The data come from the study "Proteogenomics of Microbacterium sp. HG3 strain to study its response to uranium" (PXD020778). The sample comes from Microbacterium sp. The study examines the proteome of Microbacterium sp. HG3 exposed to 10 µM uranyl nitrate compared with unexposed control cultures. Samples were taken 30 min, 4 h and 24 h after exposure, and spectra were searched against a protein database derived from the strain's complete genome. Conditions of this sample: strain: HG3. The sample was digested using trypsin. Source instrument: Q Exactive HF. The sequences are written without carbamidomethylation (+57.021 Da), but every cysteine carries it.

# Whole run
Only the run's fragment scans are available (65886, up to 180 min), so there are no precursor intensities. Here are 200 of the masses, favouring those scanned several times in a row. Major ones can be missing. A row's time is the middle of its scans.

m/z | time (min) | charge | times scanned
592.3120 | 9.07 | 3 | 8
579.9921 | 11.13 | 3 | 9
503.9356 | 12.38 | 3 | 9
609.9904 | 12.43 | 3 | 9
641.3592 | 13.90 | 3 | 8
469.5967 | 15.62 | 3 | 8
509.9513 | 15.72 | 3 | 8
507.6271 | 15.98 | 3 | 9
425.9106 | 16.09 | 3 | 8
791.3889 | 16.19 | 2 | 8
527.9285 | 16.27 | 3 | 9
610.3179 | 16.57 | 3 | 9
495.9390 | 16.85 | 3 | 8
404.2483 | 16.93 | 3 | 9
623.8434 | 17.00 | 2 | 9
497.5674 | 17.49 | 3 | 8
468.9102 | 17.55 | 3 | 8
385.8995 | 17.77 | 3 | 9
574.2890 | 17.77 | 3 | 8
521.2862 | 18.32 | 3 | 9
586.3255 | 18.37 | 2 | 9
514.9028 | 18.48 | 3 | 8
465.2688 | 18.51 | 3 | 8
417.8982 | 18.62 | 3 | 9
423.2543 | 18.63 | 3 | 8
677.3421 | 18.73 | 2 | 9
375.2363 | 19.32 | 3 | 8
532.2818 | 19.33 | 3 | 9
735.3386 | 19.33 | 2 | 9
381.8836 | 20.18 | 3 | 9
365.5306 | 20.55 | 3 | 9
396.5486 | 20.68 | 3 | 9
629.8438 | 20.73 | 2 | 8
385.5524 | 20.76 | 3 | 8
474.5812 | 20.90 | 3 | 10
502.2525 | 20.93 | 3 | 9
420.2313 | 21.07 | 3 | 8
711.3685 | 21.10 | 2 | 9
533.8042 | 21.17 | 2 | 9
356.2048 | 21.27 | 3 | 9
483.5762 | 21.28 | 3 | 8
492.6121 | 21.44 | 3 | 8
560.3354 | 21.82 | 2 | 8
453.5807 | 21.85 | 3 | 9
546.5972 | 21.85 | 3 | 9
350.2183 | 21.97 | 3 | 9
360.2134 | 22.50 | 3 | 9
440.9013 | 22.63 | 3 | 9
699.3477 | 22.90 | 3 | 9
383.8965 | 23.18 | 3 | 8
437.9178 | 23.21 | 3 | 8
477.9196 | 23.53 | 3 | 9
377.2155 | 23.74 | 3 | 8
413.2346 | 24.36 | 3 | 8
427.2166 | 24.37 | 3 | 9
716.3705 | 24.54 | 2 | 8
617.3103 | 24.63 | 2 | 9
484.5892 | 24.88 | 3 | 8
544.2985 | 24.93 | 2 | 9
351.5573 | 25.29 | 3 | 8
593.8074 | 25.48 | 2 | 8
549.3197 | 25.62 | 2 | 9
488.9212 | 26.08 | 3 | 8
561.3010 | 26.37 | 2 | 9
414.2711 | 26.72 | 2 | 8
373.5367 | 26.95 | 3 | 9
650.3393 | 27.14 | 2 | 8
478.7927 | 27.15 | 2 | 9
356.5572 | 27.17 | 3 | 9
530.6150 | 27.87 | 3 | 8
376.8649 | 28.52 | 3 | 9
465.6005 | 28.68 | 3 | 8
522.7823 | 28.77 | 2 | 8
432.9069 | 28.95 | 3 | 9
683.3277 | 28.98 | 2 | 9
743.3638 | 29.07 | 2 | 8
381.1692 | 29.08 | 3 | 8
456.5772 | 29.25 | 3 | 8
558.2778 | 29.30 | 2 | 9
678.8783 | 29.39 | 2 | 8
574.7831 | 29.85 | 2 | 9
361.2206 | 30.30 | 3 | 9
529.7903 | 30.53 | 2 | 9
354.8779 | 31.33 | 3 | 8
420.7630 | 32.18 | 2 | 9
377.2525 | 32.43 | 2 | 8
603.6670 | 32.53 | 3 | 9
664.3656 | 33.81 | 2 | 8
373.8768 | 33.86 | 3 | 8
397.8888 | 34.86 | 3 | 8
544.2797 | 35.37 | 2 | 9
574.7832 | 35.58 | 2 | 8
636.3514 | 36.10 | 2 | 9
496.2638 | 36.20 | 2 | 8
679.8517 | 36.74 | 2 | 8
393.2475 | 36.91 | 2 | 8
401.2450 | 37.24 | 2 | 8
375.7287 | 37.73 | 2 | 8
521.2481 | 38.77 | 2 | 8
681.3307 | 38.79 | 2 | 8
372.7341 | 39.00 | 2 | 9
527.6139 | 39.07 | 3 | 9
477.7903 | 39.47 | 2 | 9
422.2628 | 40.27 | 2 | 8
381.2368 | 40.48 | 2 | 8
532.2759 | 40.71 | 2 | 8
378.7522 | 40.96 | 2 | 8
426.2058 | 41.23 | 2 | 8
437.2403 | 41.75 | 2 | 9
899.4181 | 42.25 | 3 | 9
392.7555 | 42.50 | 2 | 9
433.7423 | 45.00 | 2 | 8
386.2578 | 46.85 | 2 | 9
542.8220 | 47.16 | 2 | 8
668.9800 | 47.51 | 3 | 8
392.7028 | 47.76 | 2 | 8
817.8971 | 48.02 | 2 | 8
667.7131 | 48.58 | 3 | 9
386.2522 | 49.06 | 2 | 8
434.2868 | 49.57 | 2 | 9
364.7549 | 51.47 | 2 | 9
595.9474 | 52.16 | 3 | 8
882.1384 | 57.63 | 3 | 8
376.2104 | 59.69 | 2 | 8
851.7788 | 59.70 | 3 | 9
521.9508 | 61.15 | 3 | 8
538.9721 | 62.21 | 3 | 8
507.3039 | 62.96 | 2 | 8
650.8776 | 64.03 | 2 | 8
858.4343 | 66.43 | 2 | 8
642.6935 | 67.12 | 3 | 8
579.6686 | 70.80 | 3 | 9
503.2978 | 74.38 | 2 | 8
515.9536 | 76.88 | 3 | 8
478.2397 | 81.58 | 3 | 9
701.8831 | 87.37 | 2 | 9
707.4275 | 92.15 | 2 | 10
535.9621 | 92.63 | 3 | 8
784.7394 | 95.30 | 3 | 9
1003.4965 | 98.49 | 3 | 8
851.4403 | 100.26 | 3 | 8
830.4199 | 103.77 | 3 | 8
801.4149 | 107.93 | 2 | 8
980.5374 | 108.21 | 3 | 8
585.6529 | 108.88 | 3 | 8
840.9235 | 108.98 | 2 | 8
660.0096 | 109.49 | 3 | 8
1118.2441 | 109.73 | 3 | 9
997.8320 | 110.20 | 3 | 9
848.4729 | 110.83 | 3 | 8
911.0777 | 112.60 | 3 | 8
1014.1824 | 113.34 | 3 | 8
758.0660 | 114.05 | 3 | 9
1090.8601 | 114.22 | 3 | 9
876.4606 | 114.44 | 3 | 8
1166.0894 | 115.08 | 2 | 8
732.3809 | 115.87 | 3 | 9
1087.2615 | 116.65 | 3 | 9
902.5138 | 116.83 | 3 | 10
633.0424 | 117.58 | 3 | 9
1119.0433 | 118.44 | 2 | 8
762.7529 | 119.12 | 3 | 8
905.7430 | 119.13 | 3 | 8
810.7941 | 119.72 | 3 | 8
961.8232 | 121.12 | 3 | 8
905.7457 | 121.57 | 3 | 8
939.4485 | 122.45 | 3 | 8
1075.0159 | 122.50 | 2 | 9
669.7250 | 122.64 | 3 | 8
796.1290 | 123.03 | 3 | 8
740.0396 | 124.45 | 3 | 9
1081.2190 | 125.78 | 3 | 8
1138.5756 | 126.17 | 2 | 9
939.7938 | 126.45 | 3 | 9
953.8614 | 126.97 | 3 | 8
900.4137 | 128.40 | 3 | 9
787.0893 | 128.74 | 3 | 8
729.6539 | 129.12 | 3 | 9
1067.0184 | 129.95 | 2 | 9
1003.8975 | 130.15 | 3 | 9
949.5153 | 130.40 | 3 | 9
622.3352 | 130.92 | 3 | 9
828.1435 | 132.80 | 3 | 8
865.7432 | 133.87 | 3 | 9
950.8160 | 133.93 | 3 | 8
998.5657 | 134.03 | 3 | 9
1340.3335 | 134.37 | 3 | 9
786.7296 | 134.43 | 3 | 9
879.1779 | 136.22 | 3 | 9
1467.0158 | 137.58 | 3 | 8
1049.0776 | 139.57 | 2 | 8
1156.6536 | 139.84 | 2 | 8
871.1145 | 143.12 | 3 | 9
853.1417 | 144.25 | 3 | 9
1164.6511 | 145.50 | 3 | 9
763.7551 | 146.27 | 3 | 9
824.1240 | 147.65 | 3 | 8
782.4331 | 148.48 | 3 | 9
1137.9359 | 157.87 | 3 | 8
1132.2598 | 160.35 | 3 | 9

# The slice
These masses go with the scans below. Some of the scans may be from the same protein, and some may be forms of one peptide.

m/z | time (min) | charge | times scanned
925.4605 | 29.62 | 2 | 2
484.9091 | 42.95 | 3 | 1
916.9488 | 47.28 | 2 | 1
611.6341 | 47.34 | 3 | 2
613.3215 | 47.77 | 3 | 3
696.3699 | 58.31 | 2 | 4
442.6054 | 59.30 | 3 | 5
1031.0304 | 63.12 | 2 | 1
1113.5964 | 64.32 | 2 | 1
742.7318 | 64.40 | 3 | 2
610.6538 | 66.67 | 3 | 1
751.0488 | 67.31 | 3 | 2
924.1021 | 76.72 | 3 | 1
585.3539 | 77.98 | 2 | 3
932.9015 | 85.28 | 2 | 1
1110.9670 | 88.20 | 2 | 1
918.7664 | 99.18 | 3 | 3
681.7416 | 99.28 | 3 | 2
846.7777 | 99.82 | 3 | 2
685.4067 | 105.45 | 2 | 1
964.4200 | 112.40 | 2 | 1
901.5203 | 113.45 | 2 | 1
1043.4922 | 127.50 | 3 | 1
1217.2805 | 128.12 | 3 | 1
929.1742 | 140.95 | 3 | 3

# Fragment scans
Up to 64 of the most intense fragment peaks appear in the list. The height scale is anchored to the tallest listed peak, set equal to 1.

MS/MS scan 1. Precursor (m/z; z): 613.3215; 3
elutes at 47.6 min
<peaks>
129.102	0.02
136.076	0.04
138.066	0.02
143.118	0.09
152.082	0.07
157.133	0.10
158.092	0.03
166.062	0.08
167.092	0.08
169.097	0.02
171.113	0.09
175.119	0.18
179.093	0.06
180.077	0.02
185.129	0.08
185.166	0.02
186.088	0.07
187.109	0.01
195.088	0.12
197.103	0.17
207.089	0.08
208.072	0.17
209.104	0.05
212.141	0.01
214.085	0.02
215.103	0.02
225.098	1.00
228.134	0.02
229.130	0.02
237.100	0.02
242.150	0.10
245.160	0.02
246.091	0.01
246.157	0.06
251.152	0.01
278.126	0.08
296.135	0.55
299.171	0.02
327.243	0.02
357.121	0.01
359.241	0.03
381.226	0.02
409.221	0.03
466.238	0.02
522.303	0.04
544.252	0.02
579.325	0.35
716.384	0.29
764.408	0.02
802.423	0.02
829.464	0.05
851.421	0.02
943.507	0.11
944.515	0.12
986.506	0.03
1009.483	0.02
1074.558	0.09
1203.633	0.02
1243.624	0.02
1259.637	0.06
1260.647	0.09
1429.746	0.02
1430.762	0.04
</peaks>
Sequence: SHAIGLGQMNLHGYLAR
Reliability: almost certain
Source protein: Ribonucleoside-diphosphate reductase (nrdE, A0AAJ5VEI5, Microbacterium maritypicum)
Ion assignments:
m/z 136.076: immonium Y
m/z 143.118: int. IG-CO
m/z 157.133: int. AI-CO
m/z 158.092: y1-NH3
m/z 167.092: int. HG-CO
m/z 171.113: int. IG
m/z 175.119: y1
m/z 185.129: int. AI
m/z 186.088: int. GQ
m/z 195.088: int. HG
m/z 197.103: a2
m/z 207.089: b2-H2O
m/z 209.104: int. HA
m/z 225.098: b2
m/z 228.134: int. NL
m/z 229.130: y2-NH3
m/z 242.150: int. AIG
m/z 246.091: int. MN
m/z 246.157: y2
m/z 251.152: int. LH
m/z 278.126: b3-H2O
m/z 296.135: b3
m/z 299.171: int. LGQ
m/z 359.241: y3
m/z 381.226: a4
m/z 409.221: b4
m/z 466.238: b5
m/z 522.303: y4
m/z 579.325: b6
m/z 716.384: y6
m/z 764.408: b8
m/z 829.464: y7
m/z 943.507: y8
m/z 944.515: y8 M+1
m/z 1009.483: b10
m/z 1074.558: y9
m/z 1259.637: b12
m/z 1429.746: y13
m/z 1430.762: y13 M+1

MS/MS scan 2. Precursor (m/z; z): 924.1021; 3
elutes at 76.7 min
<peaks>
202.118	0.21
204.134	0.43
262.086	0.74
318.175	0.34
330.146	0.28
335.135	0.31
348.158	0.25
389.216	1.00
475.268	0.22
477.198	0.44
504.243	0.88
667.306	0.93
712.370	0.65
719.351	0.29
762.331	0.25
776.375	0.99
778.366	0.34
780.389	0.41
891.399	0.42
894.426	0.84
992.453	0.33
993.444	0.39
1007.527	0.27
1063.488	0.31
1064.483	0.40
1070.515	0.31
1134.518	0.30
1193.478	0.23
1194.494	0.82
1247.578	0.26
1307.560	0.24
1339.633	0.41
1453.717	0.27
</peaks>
Sequence: ANPSYEGLDYHALNAM(ox)LNLYDANGK
Reliability: highly likely
Source protein: Ribonucleoside-diphosphate reductase (nrdE, A0AAJ5VEI5, Microbacterium maritypicum)
Ion assignments:
m/z 204.134: y2
m/z 318.175: y3
m/z 330.146: int. PSY-H2O
m/z 348.158: int. PSY
m/z 389.216: y4
m/z 477.198: int. PSYE
m/z 504.243: y5
m/z 667.306: y6
m/z 780.389: y7
m/z 894.426: y8
m/z 1007.527: y9
m/z 1339.633: y12

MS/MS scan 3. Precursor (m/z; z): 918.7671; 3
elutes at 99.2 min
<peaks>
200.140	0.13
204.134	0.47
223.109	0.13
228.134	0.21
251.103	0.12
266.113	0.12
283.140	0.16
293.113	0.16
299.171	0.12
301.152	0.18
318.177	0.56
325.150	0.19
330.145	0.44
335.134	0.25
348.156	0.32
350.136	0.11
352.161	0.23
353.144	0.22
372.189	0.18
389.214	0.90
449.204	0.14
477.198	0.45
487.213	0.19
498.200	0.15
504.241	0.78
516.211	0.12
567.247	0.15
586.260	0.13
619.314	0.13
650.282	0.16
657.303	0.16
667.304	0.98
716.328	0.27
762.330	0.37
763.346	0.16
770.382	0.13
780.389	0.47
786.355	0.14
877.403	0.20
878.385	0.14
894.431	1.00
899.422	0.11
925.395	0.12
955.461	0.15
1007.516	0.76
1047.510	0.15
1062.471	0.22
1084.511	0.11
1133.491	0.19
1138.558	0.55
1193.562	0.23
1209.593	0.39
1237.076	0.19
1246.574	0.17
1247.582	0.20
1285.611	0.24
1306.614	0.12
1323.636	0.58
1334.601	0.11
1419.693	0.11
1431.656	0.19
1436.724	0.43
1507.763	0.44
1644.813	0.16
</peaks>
Compared with scan 2, the neutral mass is about 16.01 Da lighter. The peaks in common include scan 2's y2, y3, y4, y5, y6, y7, y8 and y9. Shifted by that mass: that scan's y12 to 1323.636.
Sequence: ANPSYEGLDYHALNAMLNLYDANGK
Reliability: almost certain
Source protein: Ribonucleoside-diphosphate reductase (nrdE, A0AAJ5VEI5, Microbacterium maritypicum)
Ion assignments:
m/z 200.140: int. LN-CO
m/z 204.134: y2
m/z 223.109: int. SY-CO
m/z 228.134: int. LN
m/z 251.103: int. SY
m/z 266.113: b3-NH3
m/z 283.140: b3
m/z 293.113: int. YE
m/z 299.171: int. ALN
m/z 301.152: y3-NH3
m/z 318.177: y3
m/z 325.150: y6-H2O++
m/z 330.145: int. PSY-H2O
m/z 348.156: int. PSY
m/z 350.136: int. YEG
m/z 352.161: b4-H2O
m/z 353.144: b4-NH3
m/z 372.189: y4-NH3
m/z 389.214: y4
m/z 449.204: int. GLDY
m/z 477.198: int. PSYE
m/z 487.213: y5-NH3
m/z 504.241: y5
m/z 516.211: b5-NH3
m/z 650.282: y6-NH3
m/z 667.304: y6
m/z 716.328: b13++
m/z 780.389: y7
m/z 877.403: y8-NH3
m/z 894.431: y8
m/z 1007.516: y9
m/z 1138.558: y10
m/z 1209.593: y11
m/z 1306.614: y12-NH3
m/z 1323.636: y12
m/z 1419.693: y13-NH3
m/z 1431.656: b13
m/z 1436.724: y13
m/z 1507.763: y14
m/z 1644.813: y15

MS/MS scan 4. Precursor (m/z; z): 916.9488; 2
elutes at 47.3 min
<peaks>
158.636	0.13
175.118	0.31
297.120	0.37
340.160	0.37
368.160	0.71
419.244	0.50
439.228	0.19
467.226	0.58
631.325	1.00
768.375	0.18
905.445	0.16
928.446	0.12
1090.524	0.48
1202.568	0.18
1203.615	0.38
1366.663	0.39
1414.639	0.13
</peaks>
Sequence: (pyro)-QGAGAVYLNAHHPDIMR
Reliability: almost certain
Source protein: Ribonucleoside-diphosphate reductase (nrdE, A0AAJ5VEI5, Microbacterium maritypicum)
Ion assignments:
m/z 175.118: y1
m/z 297.120: b4
m/z 340.160: a5
m/z 368.160: b5
m/z 419.244: y3
m/z 439.228: a6
m/z 467.226: b6
m/z 631.325: y5
m/z 768.375: y6
m/z 905.445: y7
m/z 928.446: b10
m/z 1090.524: y9
m/z 1202.568: b12
m/z 1203.615: y10
m/z 1366.663: y11
m/z 1414.639: b14

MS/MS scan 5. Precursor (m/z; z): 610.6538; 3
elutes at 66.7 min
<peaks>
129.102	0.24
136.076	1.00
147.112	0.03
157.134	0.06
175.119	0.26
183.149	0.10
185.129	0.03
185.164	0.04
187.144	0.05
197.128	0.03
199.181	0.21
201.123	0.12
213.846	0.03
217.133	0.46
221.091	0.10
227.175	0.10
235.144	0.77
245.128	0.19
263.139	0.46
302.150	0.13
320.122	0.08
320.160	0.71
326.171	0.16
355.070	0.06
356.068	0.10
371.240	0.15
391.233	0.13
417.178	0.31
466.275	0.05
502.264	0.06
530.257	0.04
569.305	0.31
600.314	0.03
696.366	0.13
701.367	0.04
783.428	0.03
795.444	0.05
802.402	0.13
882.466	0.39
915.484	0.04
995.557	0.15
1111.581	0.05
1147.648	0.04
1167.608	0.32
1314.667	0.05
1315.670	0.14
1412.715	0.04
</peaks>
Sequence: VYGVPFGDISVTEKYR
Reliability: almost certain
Source protein: Ribonucleoside-diphosphate reductase (nrdE, A0AAJ5VEI5, Microbacterium maritypicum)
Ion assignments:
m/z 136.076: immonium Y
m/z 175.119: y1
m/z 197.128: int. VP
m/z 201.123: int. IS
m/z 221.091: int. YG
m/z 235.144: a2
m/z 245.128: b2-H2O
m/z 263.139: b2
m/z 302.150: b3-H2O
m/z 320.122: int. FGD
m/z 320.160: b3
m/z 417.178: int. PFGD
m/z 466.275: y3
m/z 696.366: y5
m/z 795.444: y6
m/z 882.466: y7
m/z 995.557: y8
m/z 1167.608: y10
m/z 1314.667: y11

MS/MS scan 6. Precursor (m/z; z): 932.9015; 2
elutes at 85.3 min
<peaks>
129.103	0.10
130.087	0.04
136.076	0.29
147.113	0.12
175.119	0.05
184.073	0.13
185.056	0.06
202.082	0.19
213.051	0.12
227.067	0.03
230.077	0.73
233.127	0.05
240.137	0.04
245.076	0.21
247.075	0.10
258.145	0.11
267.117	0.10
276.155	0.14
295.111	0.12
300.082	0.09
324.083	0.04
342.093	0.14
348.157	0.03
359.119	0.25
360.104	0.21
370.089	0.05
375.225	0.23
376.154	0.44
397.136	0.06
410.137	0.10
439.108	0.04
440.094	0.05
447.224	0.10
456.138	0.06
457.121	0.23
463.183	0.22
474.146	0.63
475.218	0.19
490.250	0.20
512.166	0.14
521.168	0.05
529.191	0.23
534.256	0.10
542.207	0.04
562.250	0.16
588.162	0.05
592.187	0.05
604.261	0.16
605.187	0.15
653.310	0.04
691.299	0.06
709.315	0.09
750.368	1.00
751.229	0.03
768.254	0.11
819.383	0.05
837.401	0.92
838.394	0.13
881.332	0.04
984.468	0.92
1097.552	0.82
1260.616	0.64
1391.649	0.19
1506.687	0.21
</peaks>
Sequence: NDEDMYLFSPYDVEK
Reliability: almost certain
Source protein: Ribonucleoside-diphosphate reductase (nrdE, A0AAJ5VEI5, Microbacterium maritypicum)
Ion assignments:
m/z 129.103: y1-H2O
m/z 130.087: y1-NH3
m/z 136.076: immonium Y
m/z 147.113: y1
m/z 202.082: a2
m/z 213.051: b2-NH3
m/z 227.067: int. DE-H2O
m/z 230.077: b2
m/z 245.076: int. DE
m/z 247.075: int. DM
m/z 258.145: y2-H2O
m/z 267.117: int. MY-CO
m/z 276.155: y2
m/z 295.111: int. MY
m/z 342.093: b3-NH3
m/z 348.157: int. SPY
m/z 359.119: b3
m/z 360.104: int. DED
m/z 375.225: y3
m/z 376.154: int. PYD
m/z 410.137: int. DMY
m/z 456.138: b4-H2O
m/z 457.121: b4-NH3
m/z 463.183: int. SPYD
m/z 474.146: b4
m/z 475.218: int. PYDV
m/z 490.250: y4
m/z 588.162: b5-NH3
m/z 604.261: int. PYDVE
m/z 605.187: b5
m/z 653.310: y5
m/z 750.368: y6
m/z 751.229: b6-NH3
m/z 768.254: b6
m/z 819.383: y7-H2O
m/z 837.401: y7
m/z 881.332: b7
m/z 984.468: y8
m/z 1097.552: y9
m/z 1260.616: y10
m/z 1391.649: y11
m/z 1506.687: y12

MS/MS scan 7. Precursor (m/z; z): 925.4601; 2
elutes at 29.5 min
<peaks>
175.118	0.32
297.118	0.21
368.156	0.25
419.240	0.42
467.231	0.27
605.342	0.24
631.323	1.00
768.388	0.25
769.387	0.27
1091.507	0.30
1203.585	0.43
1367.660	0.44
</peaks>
Against scan 4, this peptide measures about 17.02 Da heavier. Recurring here: that scan's y1, y3, y5 and y6.
Sequence: QGAGAVYLNAHHPDIMR
Reliability: highly likely
Source protein: Ribonucleoside-diphosphate reductase (nrdE, A0AAJ5VEI5, Microbacterium maritypicum)
Ion assignments:
m/z 175.118: y1
m/z 297.118: b4-NH3
m/z 368.156: b5-NH3
m/z 419.240: y3
m/z 467.231: b6-NH3
m/z 631.323: y5
m/z 768.388: y6
m/z 1203.585: y10

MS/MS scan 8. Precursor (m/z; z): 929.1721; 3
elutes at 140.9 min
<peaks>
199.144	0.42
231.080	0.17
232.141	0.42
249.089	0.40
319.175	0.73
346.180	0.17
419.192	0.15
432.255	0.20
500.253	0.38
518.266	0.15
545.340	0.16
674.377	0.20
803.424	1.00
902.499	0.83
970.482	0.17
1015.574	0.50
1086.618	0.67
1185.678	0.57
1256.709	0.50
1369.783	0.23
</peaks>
Sequence: VVM(ox)TALGLADGDEKLAVALVEEIISGR
Reliability: almost certain
Source protein: Ribonucleoside-diphosphate reductase (nrdE, A0AAJ5VEI5, Microbacterium maritypicum)
Ion assignments:
m/z 199.144: b2
m/z 231.080: int. M(ox)T-H2O
m/z 232.141: y2
m/z 249.089: int. M(ox)T
m/z 319.175: y3
m/z 346.180: b3
m/z 432.255: y4
m/z 500.253: b5-H2O
m/z 518.266: b5
m/z 545.340: y5
m/z 674.377: y6
m/z 803.424: y7
m/z 902.499: y8
m/z 1015.574: y9
m/z 1086.618: y10
m/z 1185.678: y11
m/z 1256.709: y12
m/z 1369.783: y13

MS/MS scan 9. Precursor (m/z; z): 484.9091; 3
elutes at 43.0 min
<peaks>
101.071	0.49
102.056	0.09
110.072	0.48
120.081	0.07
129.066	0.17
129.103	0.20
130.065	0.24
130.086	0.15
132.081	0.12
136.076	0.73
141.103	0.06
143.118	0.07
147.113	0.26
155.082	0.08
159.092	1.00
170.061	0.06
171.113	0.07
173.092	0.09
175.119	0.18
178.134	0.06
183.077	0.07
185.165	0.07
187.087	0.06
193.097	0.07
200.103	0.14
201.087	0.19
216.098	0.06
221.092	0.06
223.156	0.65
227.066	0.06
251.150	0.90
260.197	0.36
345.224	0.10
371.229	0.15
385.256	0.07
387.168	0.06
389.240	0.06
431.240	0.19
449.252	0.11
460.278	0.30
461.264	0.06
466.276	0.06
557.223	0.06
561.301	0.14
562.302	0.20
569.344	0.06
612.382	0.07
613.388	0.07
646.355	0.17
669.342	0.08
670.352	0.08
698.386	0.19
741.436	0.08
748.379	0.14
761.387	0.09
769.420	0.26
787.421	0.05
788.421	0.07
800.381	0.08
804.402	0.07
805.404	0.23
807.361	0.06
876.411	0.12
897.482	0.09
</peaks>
Sequence: HIPTQDDWAELK
Reliability: almost certain
Source protein: Ribonucleoside-diphosphate reductase (nrdE, A0AAJ5VEI5, Microbacterium maritypicum)
Ion assignments:
m/z 101.071: immonium Q
m/z 102.056: immonium E
m/z 110.072: immonium H
m/z 129.103: y1-H2O
m/z 130.086: y1-NH3
m/z 147.113: y1
m/z 159.092: immonium W
m/z 173.092: int. AE-CO
m/z 183.077: int. AE-H2O
m/z 201.087: int. AE
m/z 223.156: a2
m/z 251.150: b2
m/z 260.197: y2
m/z 371.229: y3-H2O
m/z 387.168: int. WAE
m/z 389.240: y3
m/z 431.240: b4-H2O
m/z 449.252: b4
m/z 460.278: y4
m/z 557.223: int. PTQDD
m/z 646.355: y5
m/z 761.387: y6
m/z 807.361: b7
m/z 876.411: y7

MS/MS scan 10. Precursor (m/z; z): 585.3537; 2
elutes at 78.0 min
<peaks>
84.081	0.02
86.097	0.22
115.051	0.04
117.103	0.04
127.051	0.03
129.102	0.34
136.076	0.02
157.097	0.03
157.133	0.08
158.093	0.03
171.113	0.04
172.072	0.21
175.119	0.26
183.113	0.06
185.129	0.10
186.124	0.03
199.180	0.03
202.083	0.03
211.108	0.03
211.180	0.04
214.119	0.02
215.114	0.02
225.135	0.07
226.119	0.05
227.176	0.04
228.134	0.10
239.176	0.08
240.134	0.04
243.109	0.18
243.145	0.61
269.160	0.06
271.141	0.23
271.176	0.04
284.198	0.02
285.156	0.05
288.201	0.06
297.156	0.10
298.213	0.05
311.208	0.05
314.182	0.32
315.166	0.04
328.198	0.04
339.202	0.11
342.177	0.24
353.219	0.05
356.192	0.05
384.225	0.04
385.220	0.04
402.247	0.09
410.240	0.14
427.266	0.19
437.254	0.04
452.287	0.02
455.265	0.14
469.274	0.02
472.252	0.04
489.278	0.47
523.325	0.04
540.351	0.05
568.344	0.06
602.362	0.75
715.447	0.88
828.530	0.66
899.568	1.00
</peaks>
Sequence: GGGVALLLSNIR
Reliability: almost certain
Source protein: Ribonucleoside-diphosphate reductase (nrdE, A0AAJ5VEI5, Microbacterium maritypicum)
Ion assignments:
m/z 86.097: immonium L/I
m/z 115.051: b2
m/z 129.102: int. GV-CO
m/z 157.097: int. GV
m/z 157.133: int. AL-CO
m/z 158.093: y1-NH3
m/z 171.113: int. VA
m/z 172.072: b3
m/z 175.119: y1
m/z 185.129: int. AL
m/z 199.180: int. LL-CO
m/z 202.083: int. SN
m/z 214.119: int. GGV
m/z 227.176: int. LL
m/z 228.134: int. NI
m/z 243.145: a4
m/z 271.141: b4
m/z 271.176: y2-NH3
m/z 284.198: int. VAL
m/z 285.156: int. GGVA
m/z 288.201: y2
m/z 297.156: int. LSN-H2O
m/z 298.213: int. ALL
m/z 314.182: a5
m/z 315.166: int. LSN
m/z 342.177: b5
m/z 385.220: y3-NH3
m/z 402.247: y3
m/z 427.266: a6
m/z 437.254: b6-H2O
m/z 455.265: b6
m/z 472.252: y4-NH3
m/z 489.278: y4
m/z 540.351: a7
m/z 568.344: b7
m/z 602.362: y5
m/z 715.447: y6
m/z 828.530: y7
m/z 899.568: y8

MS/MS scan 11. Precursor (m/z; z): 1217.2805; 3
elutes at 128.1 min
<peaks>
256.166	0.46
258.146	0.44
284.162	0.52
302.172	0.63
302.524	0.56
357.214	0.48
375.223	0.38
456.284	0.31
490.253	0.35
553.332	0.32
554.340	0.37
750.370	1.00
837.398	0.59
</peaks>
Sequence: TLSLGVVVPDITFELAKNDEDMYLFSPYDVEK at M+2
Reliability: about even
Source protein: Ribonucleoside-diphosphate reductase (nrdE, A0AAJ5VEI5, Microbacterium maritypicum), if the peptide is right
Ion assignments:
m/z 256.166: int. GVV
m/z 258.146: y2-H2O
m/z 284.162: b3-H2O
m/z 302.172: b3
m/z 357.214: y3-H2O
m/z 375.223: y3
m/z 490.253: y4
m/z 553.332: b6-H2O
m/z 554.340: b6-H2O M+1
m/z 750.370: y6
m/z 837.398: y7

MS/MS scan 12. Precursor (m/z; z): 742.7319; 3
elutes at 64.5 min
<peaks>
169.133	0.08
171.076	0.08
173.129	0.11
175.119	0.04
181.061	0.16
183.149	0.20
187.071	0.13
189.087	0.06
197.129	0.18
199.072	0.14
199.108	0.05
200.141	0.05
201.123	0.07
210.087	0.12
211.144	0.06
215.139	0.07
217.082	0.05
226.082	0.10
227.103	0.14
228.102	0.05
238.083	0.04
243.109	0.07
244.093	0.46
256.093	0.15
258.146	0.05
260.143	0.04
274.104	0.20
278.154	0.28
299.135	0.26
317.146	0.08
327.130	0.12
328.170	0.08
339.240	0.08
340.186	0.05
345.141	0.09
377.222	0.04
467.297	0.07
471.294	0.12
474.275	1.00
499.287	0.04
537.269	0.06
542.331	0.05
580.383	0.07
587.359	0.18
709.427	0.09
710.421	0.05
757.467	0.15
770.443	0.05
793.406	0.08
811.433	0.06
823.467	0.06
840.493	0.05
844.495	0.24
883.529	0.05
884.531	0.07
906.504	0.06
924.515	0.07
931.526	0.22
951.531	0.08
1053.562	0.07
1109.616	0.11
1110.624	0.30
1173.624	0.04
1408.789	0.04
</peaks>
Sequence: ESGAPIKQIENQSSGIIPVMK
Reliability: almost certain
Source protein: Ribonucleoside-diphosphate reductase (nrdE, A0AAJ5VEI5, Microbacterium maritypicum)
Ion assignments:
m/z 169.133: int. PV-CO
m/z 183.149: int. PI-CO
m/z 189.087: a2
m/z 197.129: int. PV
m/z 199.072: b2-H2O
m/z 211.144: int. PI
m/z 217.082: b2
m/z 226.082: int. EN-H2O
m/z 243.109: int. NQ
m/z 244.093: int. EN
m/z 256.093: b3-H2O
m/z 258.146: int. SGI
m/z 260.143: y2-H2O
m/z 274.104: b3
m/z 278.154: y2
m/z 317.146: a4
m/z 327.130: b4-H2O
m/z 328.170: int. PVM
m/z 339.240: int. PIK
m/z 345.141: b4
m/z 377.222: y3
m/z 467.297: int. PIKQ
m/z 474.275: y4
m/z 499.287: int. KQIE
m/z 537.269: b6-H2O
m/z 580.383: int. PIKQI
m/z 587.359: y5
m/z 709.427: int. PIKQIE
m/z 757.467: y7
m/z 811.433: b8
m/z 844.495: y8
m/z 906.504: b9-H2O
m/z 924.515: b9
m/z 931.526: y9
m/z 1053.562: b10
m/z 1173.624: y11

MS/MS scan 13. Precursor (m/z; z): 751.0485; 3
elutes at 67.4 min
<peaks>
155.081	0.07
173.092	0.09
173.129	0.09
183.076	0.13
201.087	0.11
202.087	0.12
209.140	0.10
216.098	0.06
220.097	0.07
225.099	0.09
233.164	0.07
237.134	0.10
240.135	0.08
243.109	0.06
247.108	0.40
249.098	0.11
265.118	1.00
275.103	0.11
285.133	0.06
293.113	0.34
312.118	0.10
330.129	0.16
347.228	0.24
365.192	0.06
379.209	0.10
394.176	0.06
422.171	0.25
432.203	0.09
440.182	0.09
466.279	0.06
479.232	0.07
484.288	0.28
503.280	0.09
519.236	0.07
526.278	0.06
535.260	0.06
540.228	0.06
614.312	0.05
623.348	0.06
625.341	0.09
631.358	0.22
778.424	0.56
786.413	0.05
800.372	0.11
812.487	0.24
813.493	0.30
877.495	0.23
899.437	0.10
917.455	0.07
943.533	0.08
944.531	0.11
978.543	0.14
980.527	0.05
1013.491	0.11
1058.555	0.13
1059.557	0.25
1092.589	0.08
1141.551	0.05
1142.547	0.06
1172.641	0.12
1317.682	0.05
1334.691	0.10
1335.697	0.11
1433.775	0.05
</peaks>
Sequence: EYFLQHVNQNTVFFHSLK
Reliability: almost certain
Source protein: Ribonucleoside-diphosphate reductase (nrdE, A0AAJ5VEI5, Microbacterium maritypicum)
Ion assignments:
m/z 209.140: int. HV-CO
m/z 216.098: int. NT
m/z 225.099: int. HS
m/z 237.134: int. HV
m/z 243.109: int. NQ
m/z 265.118: a2
m/z 275.103: b2-H2O
m/z 285.133: int. FH
m/z 293.113: b2
m/z 347.228: y3
m/z 365.192: int. QHV
m/z 379.209: int. LQH
m/z 422.171: b3-H2O
m/z 432.203: int. FFH
m/z 440.182: b3
m/z 466.279: y4-H2O
m/z 484.288: y4
m/z 519.236: int. FFHS
m/z 526.278: int. FLQH
m/z 535.260: b4-H2O
m/z 631.358: y5
m/z 778.424: y6
m/z 800.372: b6-H2O
m/z 877.495: y7
m/z 899.437: b7-H2O
m/z 917.455: b7
m/z 978.543: y8
m/z 1013.491: b8-H2O
m/z 1092.589: y9
m/z 1141.551: b9-H2O
m/z 1142.547: b9-H2O M+1
m/z 1334.691: y11
m/z 1335.697: y11 M+1
Probable second peptide in the scan: EAEIDMPIVEQVK (2+, m/z 750.89): b2 201.087, b3 330.129, y4 503.280, y7 812.487, y8 943.533, y9 1058.555

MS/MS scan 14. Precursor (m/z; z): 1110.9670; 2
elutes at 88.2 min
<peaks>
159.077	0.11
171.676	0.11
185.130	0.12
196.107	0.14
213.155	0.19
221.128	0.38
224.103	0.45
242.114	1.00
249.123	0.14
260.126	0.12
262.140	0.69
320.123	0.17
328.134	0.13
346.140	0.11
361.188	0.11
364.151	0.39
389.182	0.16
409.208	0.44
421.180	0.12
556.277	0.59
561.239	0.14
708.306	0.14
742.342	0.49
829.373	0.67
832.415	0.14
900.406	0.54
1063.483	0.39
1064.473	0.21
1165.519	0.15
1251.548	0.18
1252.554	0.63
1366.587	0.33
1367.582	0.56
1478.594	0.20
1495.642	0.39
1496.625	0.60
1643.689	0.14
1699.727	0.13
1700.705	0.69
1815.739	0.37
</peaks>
Sequence: GTTFDGFEDSTYASGEFFDK
Reliability: almost certain
Source protein: Ribonucleoside-diphosphate reductase (nrdE, A0AAJ5VEI5, Microbacterium maritypicum)
Ion assignments:
m/z 159.077: b2
m/z 221.128: int. TF-CO
m/z 242.114: b3-H2O
m/z 249.123: int. TF
m/z 260.126: b3
m/z 262.140: y2
m/z 320.123: int. FDG
m/z 346.140: int. TFD-H2O
m/z 364.151: int. TFD
m/z 389.182: b4-H2O
m/z 409.208: y3
m/z 556.277: y4
m/z 561.239: b6-H2O
m/z 708.306: b7-H2O
m/z 742.342: y6
m/z 829.373: y7
m/z 900.406: y8
m/z 1063.483: y9
m/z 1251.548: y11
m/z 1366.587: y12
m/z 1478.594: y13-NH3
m/z 1495.642: y13
m/z 1699.727: y15

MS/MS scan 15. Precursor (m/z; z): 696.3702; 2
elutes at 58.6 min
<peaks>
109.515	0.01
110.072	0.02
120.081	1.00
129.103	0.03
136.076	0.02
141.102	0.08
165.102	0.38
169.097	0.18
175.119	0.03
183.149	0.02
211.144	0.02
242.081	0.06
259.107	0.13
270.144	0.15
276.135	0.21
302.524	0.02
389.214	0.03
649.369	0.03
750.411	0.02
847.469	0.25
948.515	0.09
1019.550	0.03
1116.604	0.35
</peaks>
Sequence: FQPATPTFLNAGK
Reliability: almost certain
Source protein: Ribonucleoside-diphosphate reductase (nrdE, A0AAJ5VEI5, Microbacterium maritypicum)
Ion assignments:
m/z 120.081: immonium F
m/z 129.103: y1-H2O
m/z 141.102: int. PA-CO
m/z 169.097: int. PA
m/z 259.107: b2-NH3
m/z 270.144: int. PAT
m/z 276.135: b2
m/z 389.214: y4
m/z 649.369: y6
m/z 750.411: y7
m/z 847.469: y8
m/z 948.515: y9
m/z 1019.550: y10
m/z 1116.604: y11

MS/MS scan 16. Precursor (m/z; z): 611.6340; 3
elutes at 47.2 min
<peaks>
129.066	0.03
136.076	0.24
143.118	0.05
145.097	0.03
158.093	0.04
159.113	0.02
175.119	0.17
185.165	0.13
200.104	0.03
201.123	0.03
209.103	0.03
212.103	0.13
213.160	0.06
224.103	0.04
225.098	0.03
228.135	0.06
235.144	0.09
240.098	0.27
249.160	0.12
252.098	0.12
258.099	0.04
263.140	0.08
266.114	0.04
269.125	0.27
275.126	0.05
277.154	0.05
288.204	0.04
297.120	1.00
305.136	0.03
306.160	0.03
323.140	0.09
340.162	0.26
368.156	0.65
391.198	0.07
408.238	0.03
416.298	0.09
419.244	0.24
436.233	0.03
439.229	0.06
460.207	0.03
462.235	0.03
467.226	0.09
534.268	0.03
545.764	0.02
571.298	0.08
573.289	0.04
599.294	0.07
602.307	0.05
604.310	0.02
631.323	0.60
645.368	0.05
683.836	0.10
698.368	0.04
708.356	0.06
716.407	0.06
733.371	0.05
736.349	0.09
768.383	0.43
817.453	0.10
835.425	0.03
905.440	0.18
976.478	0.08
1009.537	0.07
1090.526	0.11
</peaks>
The same neutral mass as scan 4, in a different charge state and at about the same time. The peaks in common include scan 4's b5, b6, y1, y3, y5, y6, y7 and y9.
Sequence: (pyro)-QGAGAVYLNAHHPDIMR
Reliability: almost certain
Source protein: Ribonucleoside-diphosphate reductase (nrdE, A0AAJ5VEI5, Microbacterium maritypicum)
Ion assignments:
m/z 129.066: int. GA
m/z 136.076: immonium Y
m/z 158.093: y1-NH3
m/z 175.119: y1
m/z 200.104: int. AGA
m/z 209.103: int. AH
m/z 212.103: a3
m/z 228.135: int. LN
m/z 235.144: int. VY-CO
m/z 240.098: b3
m/z 249.160: int. YL-CO
m/z 263.140: int. VY
m/z 269.125: a4
m/z 275.126: int. HH
m/z 277.154: int. YL
m/z 297.120: b4
m/z 306.160: y2
m/z 340.162: a5
m/z 368.156: b5
m/z 391.198: int. YLN
m/z 419.244: y3
m/z 436.233: int. LNAH
m/z 439.229: a6
m/z 460.207: int. NAHH
m/z 462.235: int. YLNA
m/z 467.226: b6
m/z 534.268: y4
m/z 545.764: y9++
m/z 602.307: y10++
m/z 631.323: y5
m/z 683.836: y11++
m/z 733.371: y12++
m/z 768.383: y6
m/z 905.440: y7
m/z 976.478: y8
m/z 1090.526: y9

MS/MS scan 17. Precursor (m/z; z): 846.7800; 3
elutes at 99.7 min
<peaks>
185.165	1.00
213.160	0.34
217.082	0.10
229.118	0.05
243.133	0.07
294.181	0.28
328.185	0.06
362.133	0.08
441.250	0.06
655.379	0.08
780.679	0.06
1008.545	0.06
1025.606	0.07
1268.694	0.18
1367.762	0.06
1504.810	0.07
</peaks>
Sequence: VIDTYAAATQHVDQGLSLTLFFK
Reliability: highly likely
Source protein: Ribonucleoside-diphosphate reductase (nrdE, A0AAJ5VEI5, Microbacterium maritypicum)
Ion assignments:
m/z 185.165: a2
m/z 213.160: b2
m/z 217.082: int. DT
m/z 229.118: int. ID
m/z 294.181: y2
m/z 328.185: b3
m/z 441.250: y3
m/z 655.379: y5
m/z 1025.606: y9
m/z 1268.694: y11
m/z 1367.762: y12
m/z 1504.810: y13

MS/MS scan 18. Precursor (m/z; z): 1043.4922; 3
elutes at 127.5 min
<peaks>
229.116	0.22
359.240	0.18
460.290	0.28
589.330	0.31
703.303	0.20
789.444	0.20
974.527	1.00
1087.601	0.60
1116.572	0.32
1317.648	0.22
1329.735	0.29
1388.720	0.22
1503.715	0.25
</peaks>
Sequence: DISCNLGSM(ox)NIALSMDADDLGQTVETAIR at M+2
Reliability: about even
Runners-up: DISCNLGSMNIALSM(ox)DADDLGQTVETAIR at M+2 (less likely)
Source protein: Ribonucleoside-diphosphate reductase (nrdE, A0AAJ5VEI5, Microbacterium maritypicum)
Ion assignments (top candidate):
m/z 229.116: b2
m/z 359.240: y3
m/z 460.290: y4
m/z 589.330: y5
m/z 703.303: b6
m/z 789.444: y7
m/z 974.527: y9
m/z 1087.601: y10
m/z 1317.648: y12
m/z 1388.720: y13
m/z 1503.715: y14

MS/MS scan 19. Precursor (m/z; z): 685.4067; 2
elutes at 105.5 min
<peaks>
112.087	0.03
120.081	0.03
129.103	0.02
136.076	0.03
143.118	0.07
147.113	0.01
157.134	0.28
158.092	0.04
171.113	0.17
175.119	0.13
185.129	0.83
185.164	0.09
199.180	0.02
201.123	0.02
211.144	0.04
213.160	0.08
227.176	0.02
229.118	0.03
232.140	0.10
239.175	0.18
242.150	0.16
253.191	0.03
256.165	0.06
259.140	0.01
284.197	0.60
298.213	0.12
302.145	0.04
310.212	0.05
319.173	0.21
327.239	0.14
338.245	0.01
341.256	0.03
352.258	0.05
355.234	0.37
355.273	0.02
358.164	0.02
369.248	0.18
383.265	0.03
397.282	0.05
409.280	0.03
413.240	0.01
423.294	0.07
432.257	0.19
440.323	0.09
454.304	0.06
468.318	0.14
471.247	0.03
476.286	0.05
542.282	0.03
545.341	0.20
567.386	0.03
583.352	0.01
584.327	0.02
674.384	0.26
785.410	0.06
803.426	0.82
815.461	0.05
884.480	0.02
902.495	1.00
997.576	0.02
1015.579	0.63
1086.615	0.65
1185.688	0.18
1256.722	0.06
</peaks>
Compared with scan 8, this peptide measures about 1415.70 Da lighter. Recurring here: scan 8's y5, y6, y7, y8, y9, y10, y11 and y12.
Sequence: LAVALVEEIISGR
Reliability: almost certain
Source protein: Ribonucleoside-diphosphate reductase (nrdE, A0AAJ5VEI5, Microbacterium maritypicum)
Ion assignments:
m/z 112.087: immonium R-NH3
m/z 143.118: int. AV-CO
m/z 157.134: a2
m/z 158.092: y1-NH3
m/z 171.113: int. AV
m/z 175.119: y1
m/z 185.129: b2
m/z 185.164: int. LV-CO
m/z 199.180: int. II-CO
m/z 201.123: int. IS
m/z 213.160: int. LV
m/z 227.176: int. II
m/z 229.118: int. VE
m/z 232.140: y2
m/z 242.150: int. AVA
m/z 284.197: b3
m/z 302.145: y3-NH3
m/z 319.173: y3
m/z 327.239: a4
m/z 355.234: b4
m/z 358.164: int. VEE
m/z 383.265: int. VALV
m/z 413.240: int. ALVE
m/z 432.257: y4
m/z 440.323: a5
m/z 468.318: b5
m/z 471.247: int. LVEE
m/z 545.341: y5
m/z 567.386: b6
m/z 674.384: y6
m/z 785.410: y7-H2O
m/z 803.426: y7
m/z 884.480: y8-H2O
m/z 902.495: y8
m/z 997.576: y9-H2O
m/z 1015.579: y9
m/z 1086.615: y10
m/z 1185.688: y11
m/z 1256.722: y12

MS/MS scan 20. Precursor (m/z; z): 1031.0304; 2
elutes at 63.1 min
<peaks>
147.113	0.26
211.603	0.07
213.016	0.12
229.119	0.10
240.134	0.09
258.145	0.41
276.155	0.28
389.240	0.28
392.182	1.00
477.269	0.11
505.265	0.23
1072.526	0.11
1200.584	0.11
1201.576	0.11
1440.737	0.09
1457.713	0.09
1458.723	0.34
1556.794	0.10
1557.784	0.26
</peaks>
Sequence: LDYLVEKEYYEGAVIEK
Reliability: almost certain
Source protein: Ribonucleoside-diphosphate reductase (nrdE, A0AAJ5VEI5, Microbacterium maritypicum)
Ion assignments:
m/z 147.113: y1
m/z 229.119: b2
m/z 258.145: y2-H2O
m/z 276.155: y2
m/z 389.240: y3
m/z 392.182: b3
m/z 477.269: a4
m/z 505.265: b4
m/z 1200.584: y10
m/z 1457.713: y12
m/z 1556.794: y13

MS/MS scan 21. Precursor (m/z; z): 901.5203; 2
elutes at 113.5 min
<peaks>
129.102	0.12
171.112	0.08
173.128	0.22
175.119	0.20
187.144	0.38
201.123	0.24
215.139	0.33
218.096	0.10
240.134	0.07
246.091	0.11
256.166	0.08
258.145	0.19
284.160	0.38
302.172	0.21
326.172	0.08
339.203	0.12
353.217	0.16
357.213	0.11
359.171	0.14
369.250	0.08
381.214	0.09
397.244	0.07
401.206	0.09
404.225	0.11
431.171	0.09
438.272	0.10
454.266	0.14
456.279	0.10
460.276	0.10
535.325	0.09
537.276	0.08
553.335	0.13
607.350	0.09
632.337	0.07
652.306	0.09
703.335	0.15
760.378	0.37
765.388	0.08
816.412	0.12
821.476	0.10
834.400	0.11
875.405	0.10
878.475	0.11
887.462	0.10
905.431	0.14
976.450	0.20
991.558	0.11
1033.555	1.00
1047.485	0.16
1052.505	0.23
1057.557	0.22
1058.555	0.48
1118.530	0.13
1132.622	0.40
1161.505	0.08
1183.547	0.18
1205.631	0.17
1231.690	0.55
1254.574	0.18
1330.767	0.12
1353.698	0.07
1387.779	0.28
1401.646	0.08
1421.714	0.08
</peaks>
Sequence: TLSLGVVVPDITFELAK
Reliability: almost certain
Source protein: Ribonucleoside-diphosphate reductase (nrdE, A0AAJ5VEI5, Microbacterium maritypicum)
Ion assignments:
m/z 129.102: y1-H2O
m/z 171.112: int. LG
m/z 187.144: a2
m/z 201.123: y2-NH3
m/z 215.139: b2
m/z 240.134: int. SLG-H2O
m/z 256.166: int. GVV
m/z 258.145: int. SLG
m/z 284.160: b3-H2O
m/z 302.172: b3
m/z 326.172: int. PDI
m/z 357.213: int. SLGV
m/z 369.250: int. LGVV
m/z 397.244: b4-H2O
m/z 454.266: b5-H2O
m/z 460.276: y4
m/z 553.335: b6-H2O
m/z 607.350: y5
m/z 821.476: y7
m/z 1033.555: y9
m/z 1132.622: y10
m/z 1231.690: y11
m/z 1330.767: y12
m/z 1387.779: y13
Probable second peptide in the scan: NMITGAAQMDGAILVVAATDGPMAQTR (3+, m/z 901.78): y1 175.119, b2 246.091, y3 404.225, y7 760.378, y8 875.405, y9 976.450, y10 1047.485, y11 1118.530, b12 1161.505

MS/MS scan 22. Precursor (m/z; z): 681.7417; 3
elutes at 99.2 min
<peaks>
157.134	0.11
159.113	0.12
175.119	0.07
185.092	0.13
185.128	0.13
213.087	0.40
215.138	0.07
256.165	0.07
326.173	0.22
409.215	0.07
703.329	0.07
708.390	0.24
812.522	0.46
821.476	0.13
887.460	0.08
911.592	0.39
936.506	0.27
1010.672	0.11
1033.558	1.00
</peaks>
Sequence: IKTLSLGVVVPDITFELAK
Reliability: highly likely
Source protein: Ribonucleoside-diphosphate reductase (nrdE, A0AAJ5VEI5, Microbacterium maritypicum)
Ion assignments:
m/z 157.134: int. LA-CO
m/z 185.092: int. PD-CO
m/z 185.128: int. LA
m/z 213.087: int. PD
m/z 215.138: int. TL
m/z 256.165: int. GVV
m/z 326.173: int. PDI
m/z 703.329: int. PDITFE
m/z 708.390: y6
m/z 812.522: b8
m/z 821.476: y7
m/z 911.592: b9
m/z 936.506: y8
m/z 1010.672: b10
m/z 1033.558: y9

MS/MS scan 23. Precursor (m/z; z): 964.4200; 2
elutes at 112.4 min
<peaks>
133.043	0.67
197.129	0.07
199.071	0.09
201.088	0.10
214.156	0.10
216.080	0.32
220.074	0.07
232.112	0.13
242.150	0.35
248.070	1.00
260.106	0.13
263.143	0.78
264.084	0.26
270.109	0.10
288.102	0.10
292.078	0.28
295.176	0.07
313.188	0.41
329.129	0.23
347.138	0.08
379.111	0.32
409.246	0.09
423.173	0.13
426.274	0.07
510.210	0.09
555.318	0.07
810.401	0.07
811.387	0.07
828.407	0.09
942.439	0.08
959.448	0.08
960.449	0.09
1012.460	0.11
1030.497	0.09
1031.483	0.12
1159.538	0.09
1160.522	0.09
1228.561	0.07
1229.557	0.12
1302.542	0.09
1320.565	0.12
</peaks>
Sequence: QLALEGTDMAECVSCML
Reliability: almost certain
Source protein: Ribonucleoside-diphosphate reductase (nrdE, A0AAJ5VEI5, Microbacterium maritypicum)
Ion assignments:
m/z 133.043: immonium C(cam)
m/z 214.156: a2
m/z 242.150: b2
m/z 263.143: y2
m/z 295.176: b3-H2O
m/z 313.188: b3
m/z 329.129: int. CVS-H2O
m/z 347.138: int. CVS
m/z 379.111: int. SCM
m/z 409.246: b4-NH3
m/z 423.173: y3
m/z 426.274: b4
m/z 510.210: y4
m/z 555.318: b5
m/z 810.401: b8-H2O
m/z 811.387: b8-NH3
m/z 828.407: b8
m/z 942.439: b9-NH3
m/z 959.448: b9
m/z 960.449: b9 M+1
m/z 1012.460: b10-H2O
m/z 1030.497: b10
m/z 1159.538: b11
m/z 1302.542: b12-NH3

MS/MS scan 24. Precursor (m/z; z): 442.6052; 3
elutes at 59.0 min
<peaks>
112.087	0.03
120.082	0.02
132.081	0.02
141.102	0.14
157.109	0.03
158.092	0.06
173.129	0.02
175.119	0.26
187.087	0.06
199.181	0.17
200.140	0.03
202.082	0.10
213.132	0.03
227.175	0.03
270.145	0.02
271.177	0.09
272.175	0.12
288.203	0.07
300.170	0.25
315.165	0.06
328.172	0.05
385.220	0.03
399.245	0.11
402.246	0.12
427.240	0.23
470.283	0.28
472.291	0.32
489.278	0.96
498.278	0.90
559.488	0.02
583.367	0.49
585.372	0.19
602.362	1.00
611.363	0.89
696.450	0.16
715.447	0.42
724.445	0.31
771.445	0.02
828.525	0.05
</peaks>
Relative to scan 10, this peptide measures about 156.10 Da heavier. The peaks in common include scan 10's y1, y2, y3, y4, y5, y6 and y7. Moved by the same mass: scan 10's b3 to 328.172 (b4 here), b4 to 427.240 (b5 here), b5 to 498.278 (b6 here), b6 to 611.363 (b7 here), b7 to 724.445 (b8 here).
Sequence: RGGGVALLLSNIR
Reliability: almost certain
Source protein: Ribonucleoside-diphosphate reductase (nrdE, A0AAJ5VEI5, Microbacterium maritypicum)
Ion assignments:
m/z 112.087: immonium R-NH3
m/z 157.109: y1-H2O
m/z 158.092: y1-NH3
m/z 175.119: y1
m/z 199.181: int. LL-CO
m/z 202.082: int. SN
m/z 227.175: int. LL
m/z 271.177: y2-NH3
m/z 288.203: y2
m/z 315.165: int. LSN
m/z 328.172: b4
m/z 385.220: y3-NH3
m/z 399.245: a5
m/z 402.246: y3
m/z 427.240: b5
m/z 470.283: a6
m/z 489.278: y4
m/z 498.278: b6
m/z 583.367: a7
m/z 602.362: y5
m/z 611.363: b7
m/z 696.450: a8
m/z 715.447: y6
m/z 724.445: b8
m/z 828.525: y7

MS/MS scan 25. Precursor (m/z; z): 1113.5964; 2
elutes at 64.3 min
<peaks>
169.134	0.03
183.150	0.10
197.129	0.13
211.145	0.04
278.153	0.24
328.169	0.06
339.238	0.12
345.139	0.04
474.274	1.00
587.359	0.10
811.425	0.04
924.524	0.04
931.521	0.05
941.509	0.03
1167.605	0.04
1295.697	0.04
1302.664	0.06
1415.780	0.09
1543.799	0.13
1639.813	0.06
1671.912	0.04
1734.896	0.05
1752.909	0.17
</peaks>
Same neutral mass as scan 12, at another charge and at about the same time. The peaks in common include scan 12's b4, b8, b9, y2, y4, y5 and y9.
Sequence: ESGAPIKQIENQSSGIIPVMK
Reliability: almost certain
Source protein: Ribonucleoside-diphosphate reductase (nrdE, A0AAJ5VEI5, Microbacterium maritypicum)
Ion assignments:
m/z 169.134: int. PV-CO
m/z 183.150: int. PI-CO
m/z 197.129: int. PV
m/z 211.145: int. PI
m/z 278.153: y2
m/z 328.169: int. PVM
m/z 339.238: int. PIK
m/z 345.139: b4
m/z 474.274: y4
m/z 587.359: y5
m/z 811.425: b8
m/z 924.524: b9
m/z 931.521: y9
m/z 941.509: y17++
m/z 1167.605: b11
m/z 1302.664: y12
m/z 1415.780: y13
m/z 1543.799: y14
m/z 1639.813: b16
m/z 1671.912: y15
m/z 1734.896: b17-H2O
m/z 1752.909: b17

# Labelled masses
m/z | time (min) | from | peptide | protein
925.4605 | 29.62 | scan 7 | QGAGAVYLNAHHPDIMR | nrdE
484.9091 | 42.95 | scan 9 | HIPTQDDWAELK | nrdE
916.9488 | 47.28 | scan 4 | (pyro)-QGAGAVYLNAHHPDIMR | nrdE
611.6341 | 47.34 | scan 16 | (pyro)-QGAGAVYLNAHHPDIMR | nrdE
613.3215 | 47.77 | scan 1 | SHAIGLGQMNLHGYLAR | nrdE
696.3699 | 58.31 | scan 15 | FQPATPTFLNAGK | nrdE
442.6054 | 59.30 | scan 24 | RGGGVALLLSNIR | nrdE
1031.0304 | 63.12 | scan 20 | LDYLVEKEYYEGAVIEK | nrdE
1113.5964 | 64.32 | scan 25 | ESGAPIKQIENQSSGIIPVMK | nrdE
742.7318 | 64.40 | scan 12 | ESGAPIKQIENQSSGIIPVMK | nrdE
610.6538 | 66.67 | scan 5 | VYGVPFGDISVTEKYR | nrdE
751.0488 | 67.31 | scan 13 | EYFLQHVNQNTVFFHSLK | nrdE
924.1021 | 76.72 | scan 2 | ANPSYEGLDYHALNAM(ox)LNLYDANGK | nrdE
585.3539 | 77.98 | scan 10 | GGGVALLLSNIR | nrdE
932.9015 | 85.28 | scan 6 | NDEDMYLFSPYDVEK | nrdE
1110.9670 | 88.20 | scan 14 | GTTFDGFEDSTYASGEFFDK | nrdE
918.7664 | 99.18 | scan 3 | ANPSYEGLDYHALNAMLNLYDANGK | nrdE
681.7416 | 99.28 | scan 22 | IKTLSLGVVVPDITFELAK | nrdE
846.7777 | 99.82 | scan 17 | VIDTYAAATQHVDQGLSLTLFFK | nrdE
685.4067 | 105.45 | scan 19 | LAVALVEEIISGR | nrdE
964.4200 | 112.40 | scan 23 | QLALEGTDMAECVSCML | nrdE
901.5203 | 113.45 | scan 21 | TLSLGVVVPDITFELAK | nrdE
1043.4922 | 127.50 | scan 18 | DISCNLGSM(ox)NIALSMDADDLGQTVETAIR at M+2 (site uncertain) | nrdE
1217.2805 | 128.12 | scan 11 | TLSLGVVVPDITFELAKNDEDMYLFSPYDVEK at M+2 (uncertain) | nrdE, if the peptide is right
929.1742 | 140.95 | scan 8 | VVM(ox)TALGLADGDEKLAVALVEEIISGR | nrdE

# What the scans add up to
- Scans 1, 2, 3, 4, 5, 6, 7, 8, 9, 10, 12, 13, 14, 15, 16, 17, 18, 19, 20, 21, 22, 23, 24 and 25: 20 peptides of Ribonucleoside-diphosphate reductase (nrdE, A0AAJ5VEI5, Microbacterium maritypicum). These scans cover residues 9-33, 45-62, 65-81, 132-171, 205-238, 254-270, 285-334, 414-442, 466-482, 519-538, 559-570, 646-668 and 698-714 of its 714 residues. Scan 11 may belong here too.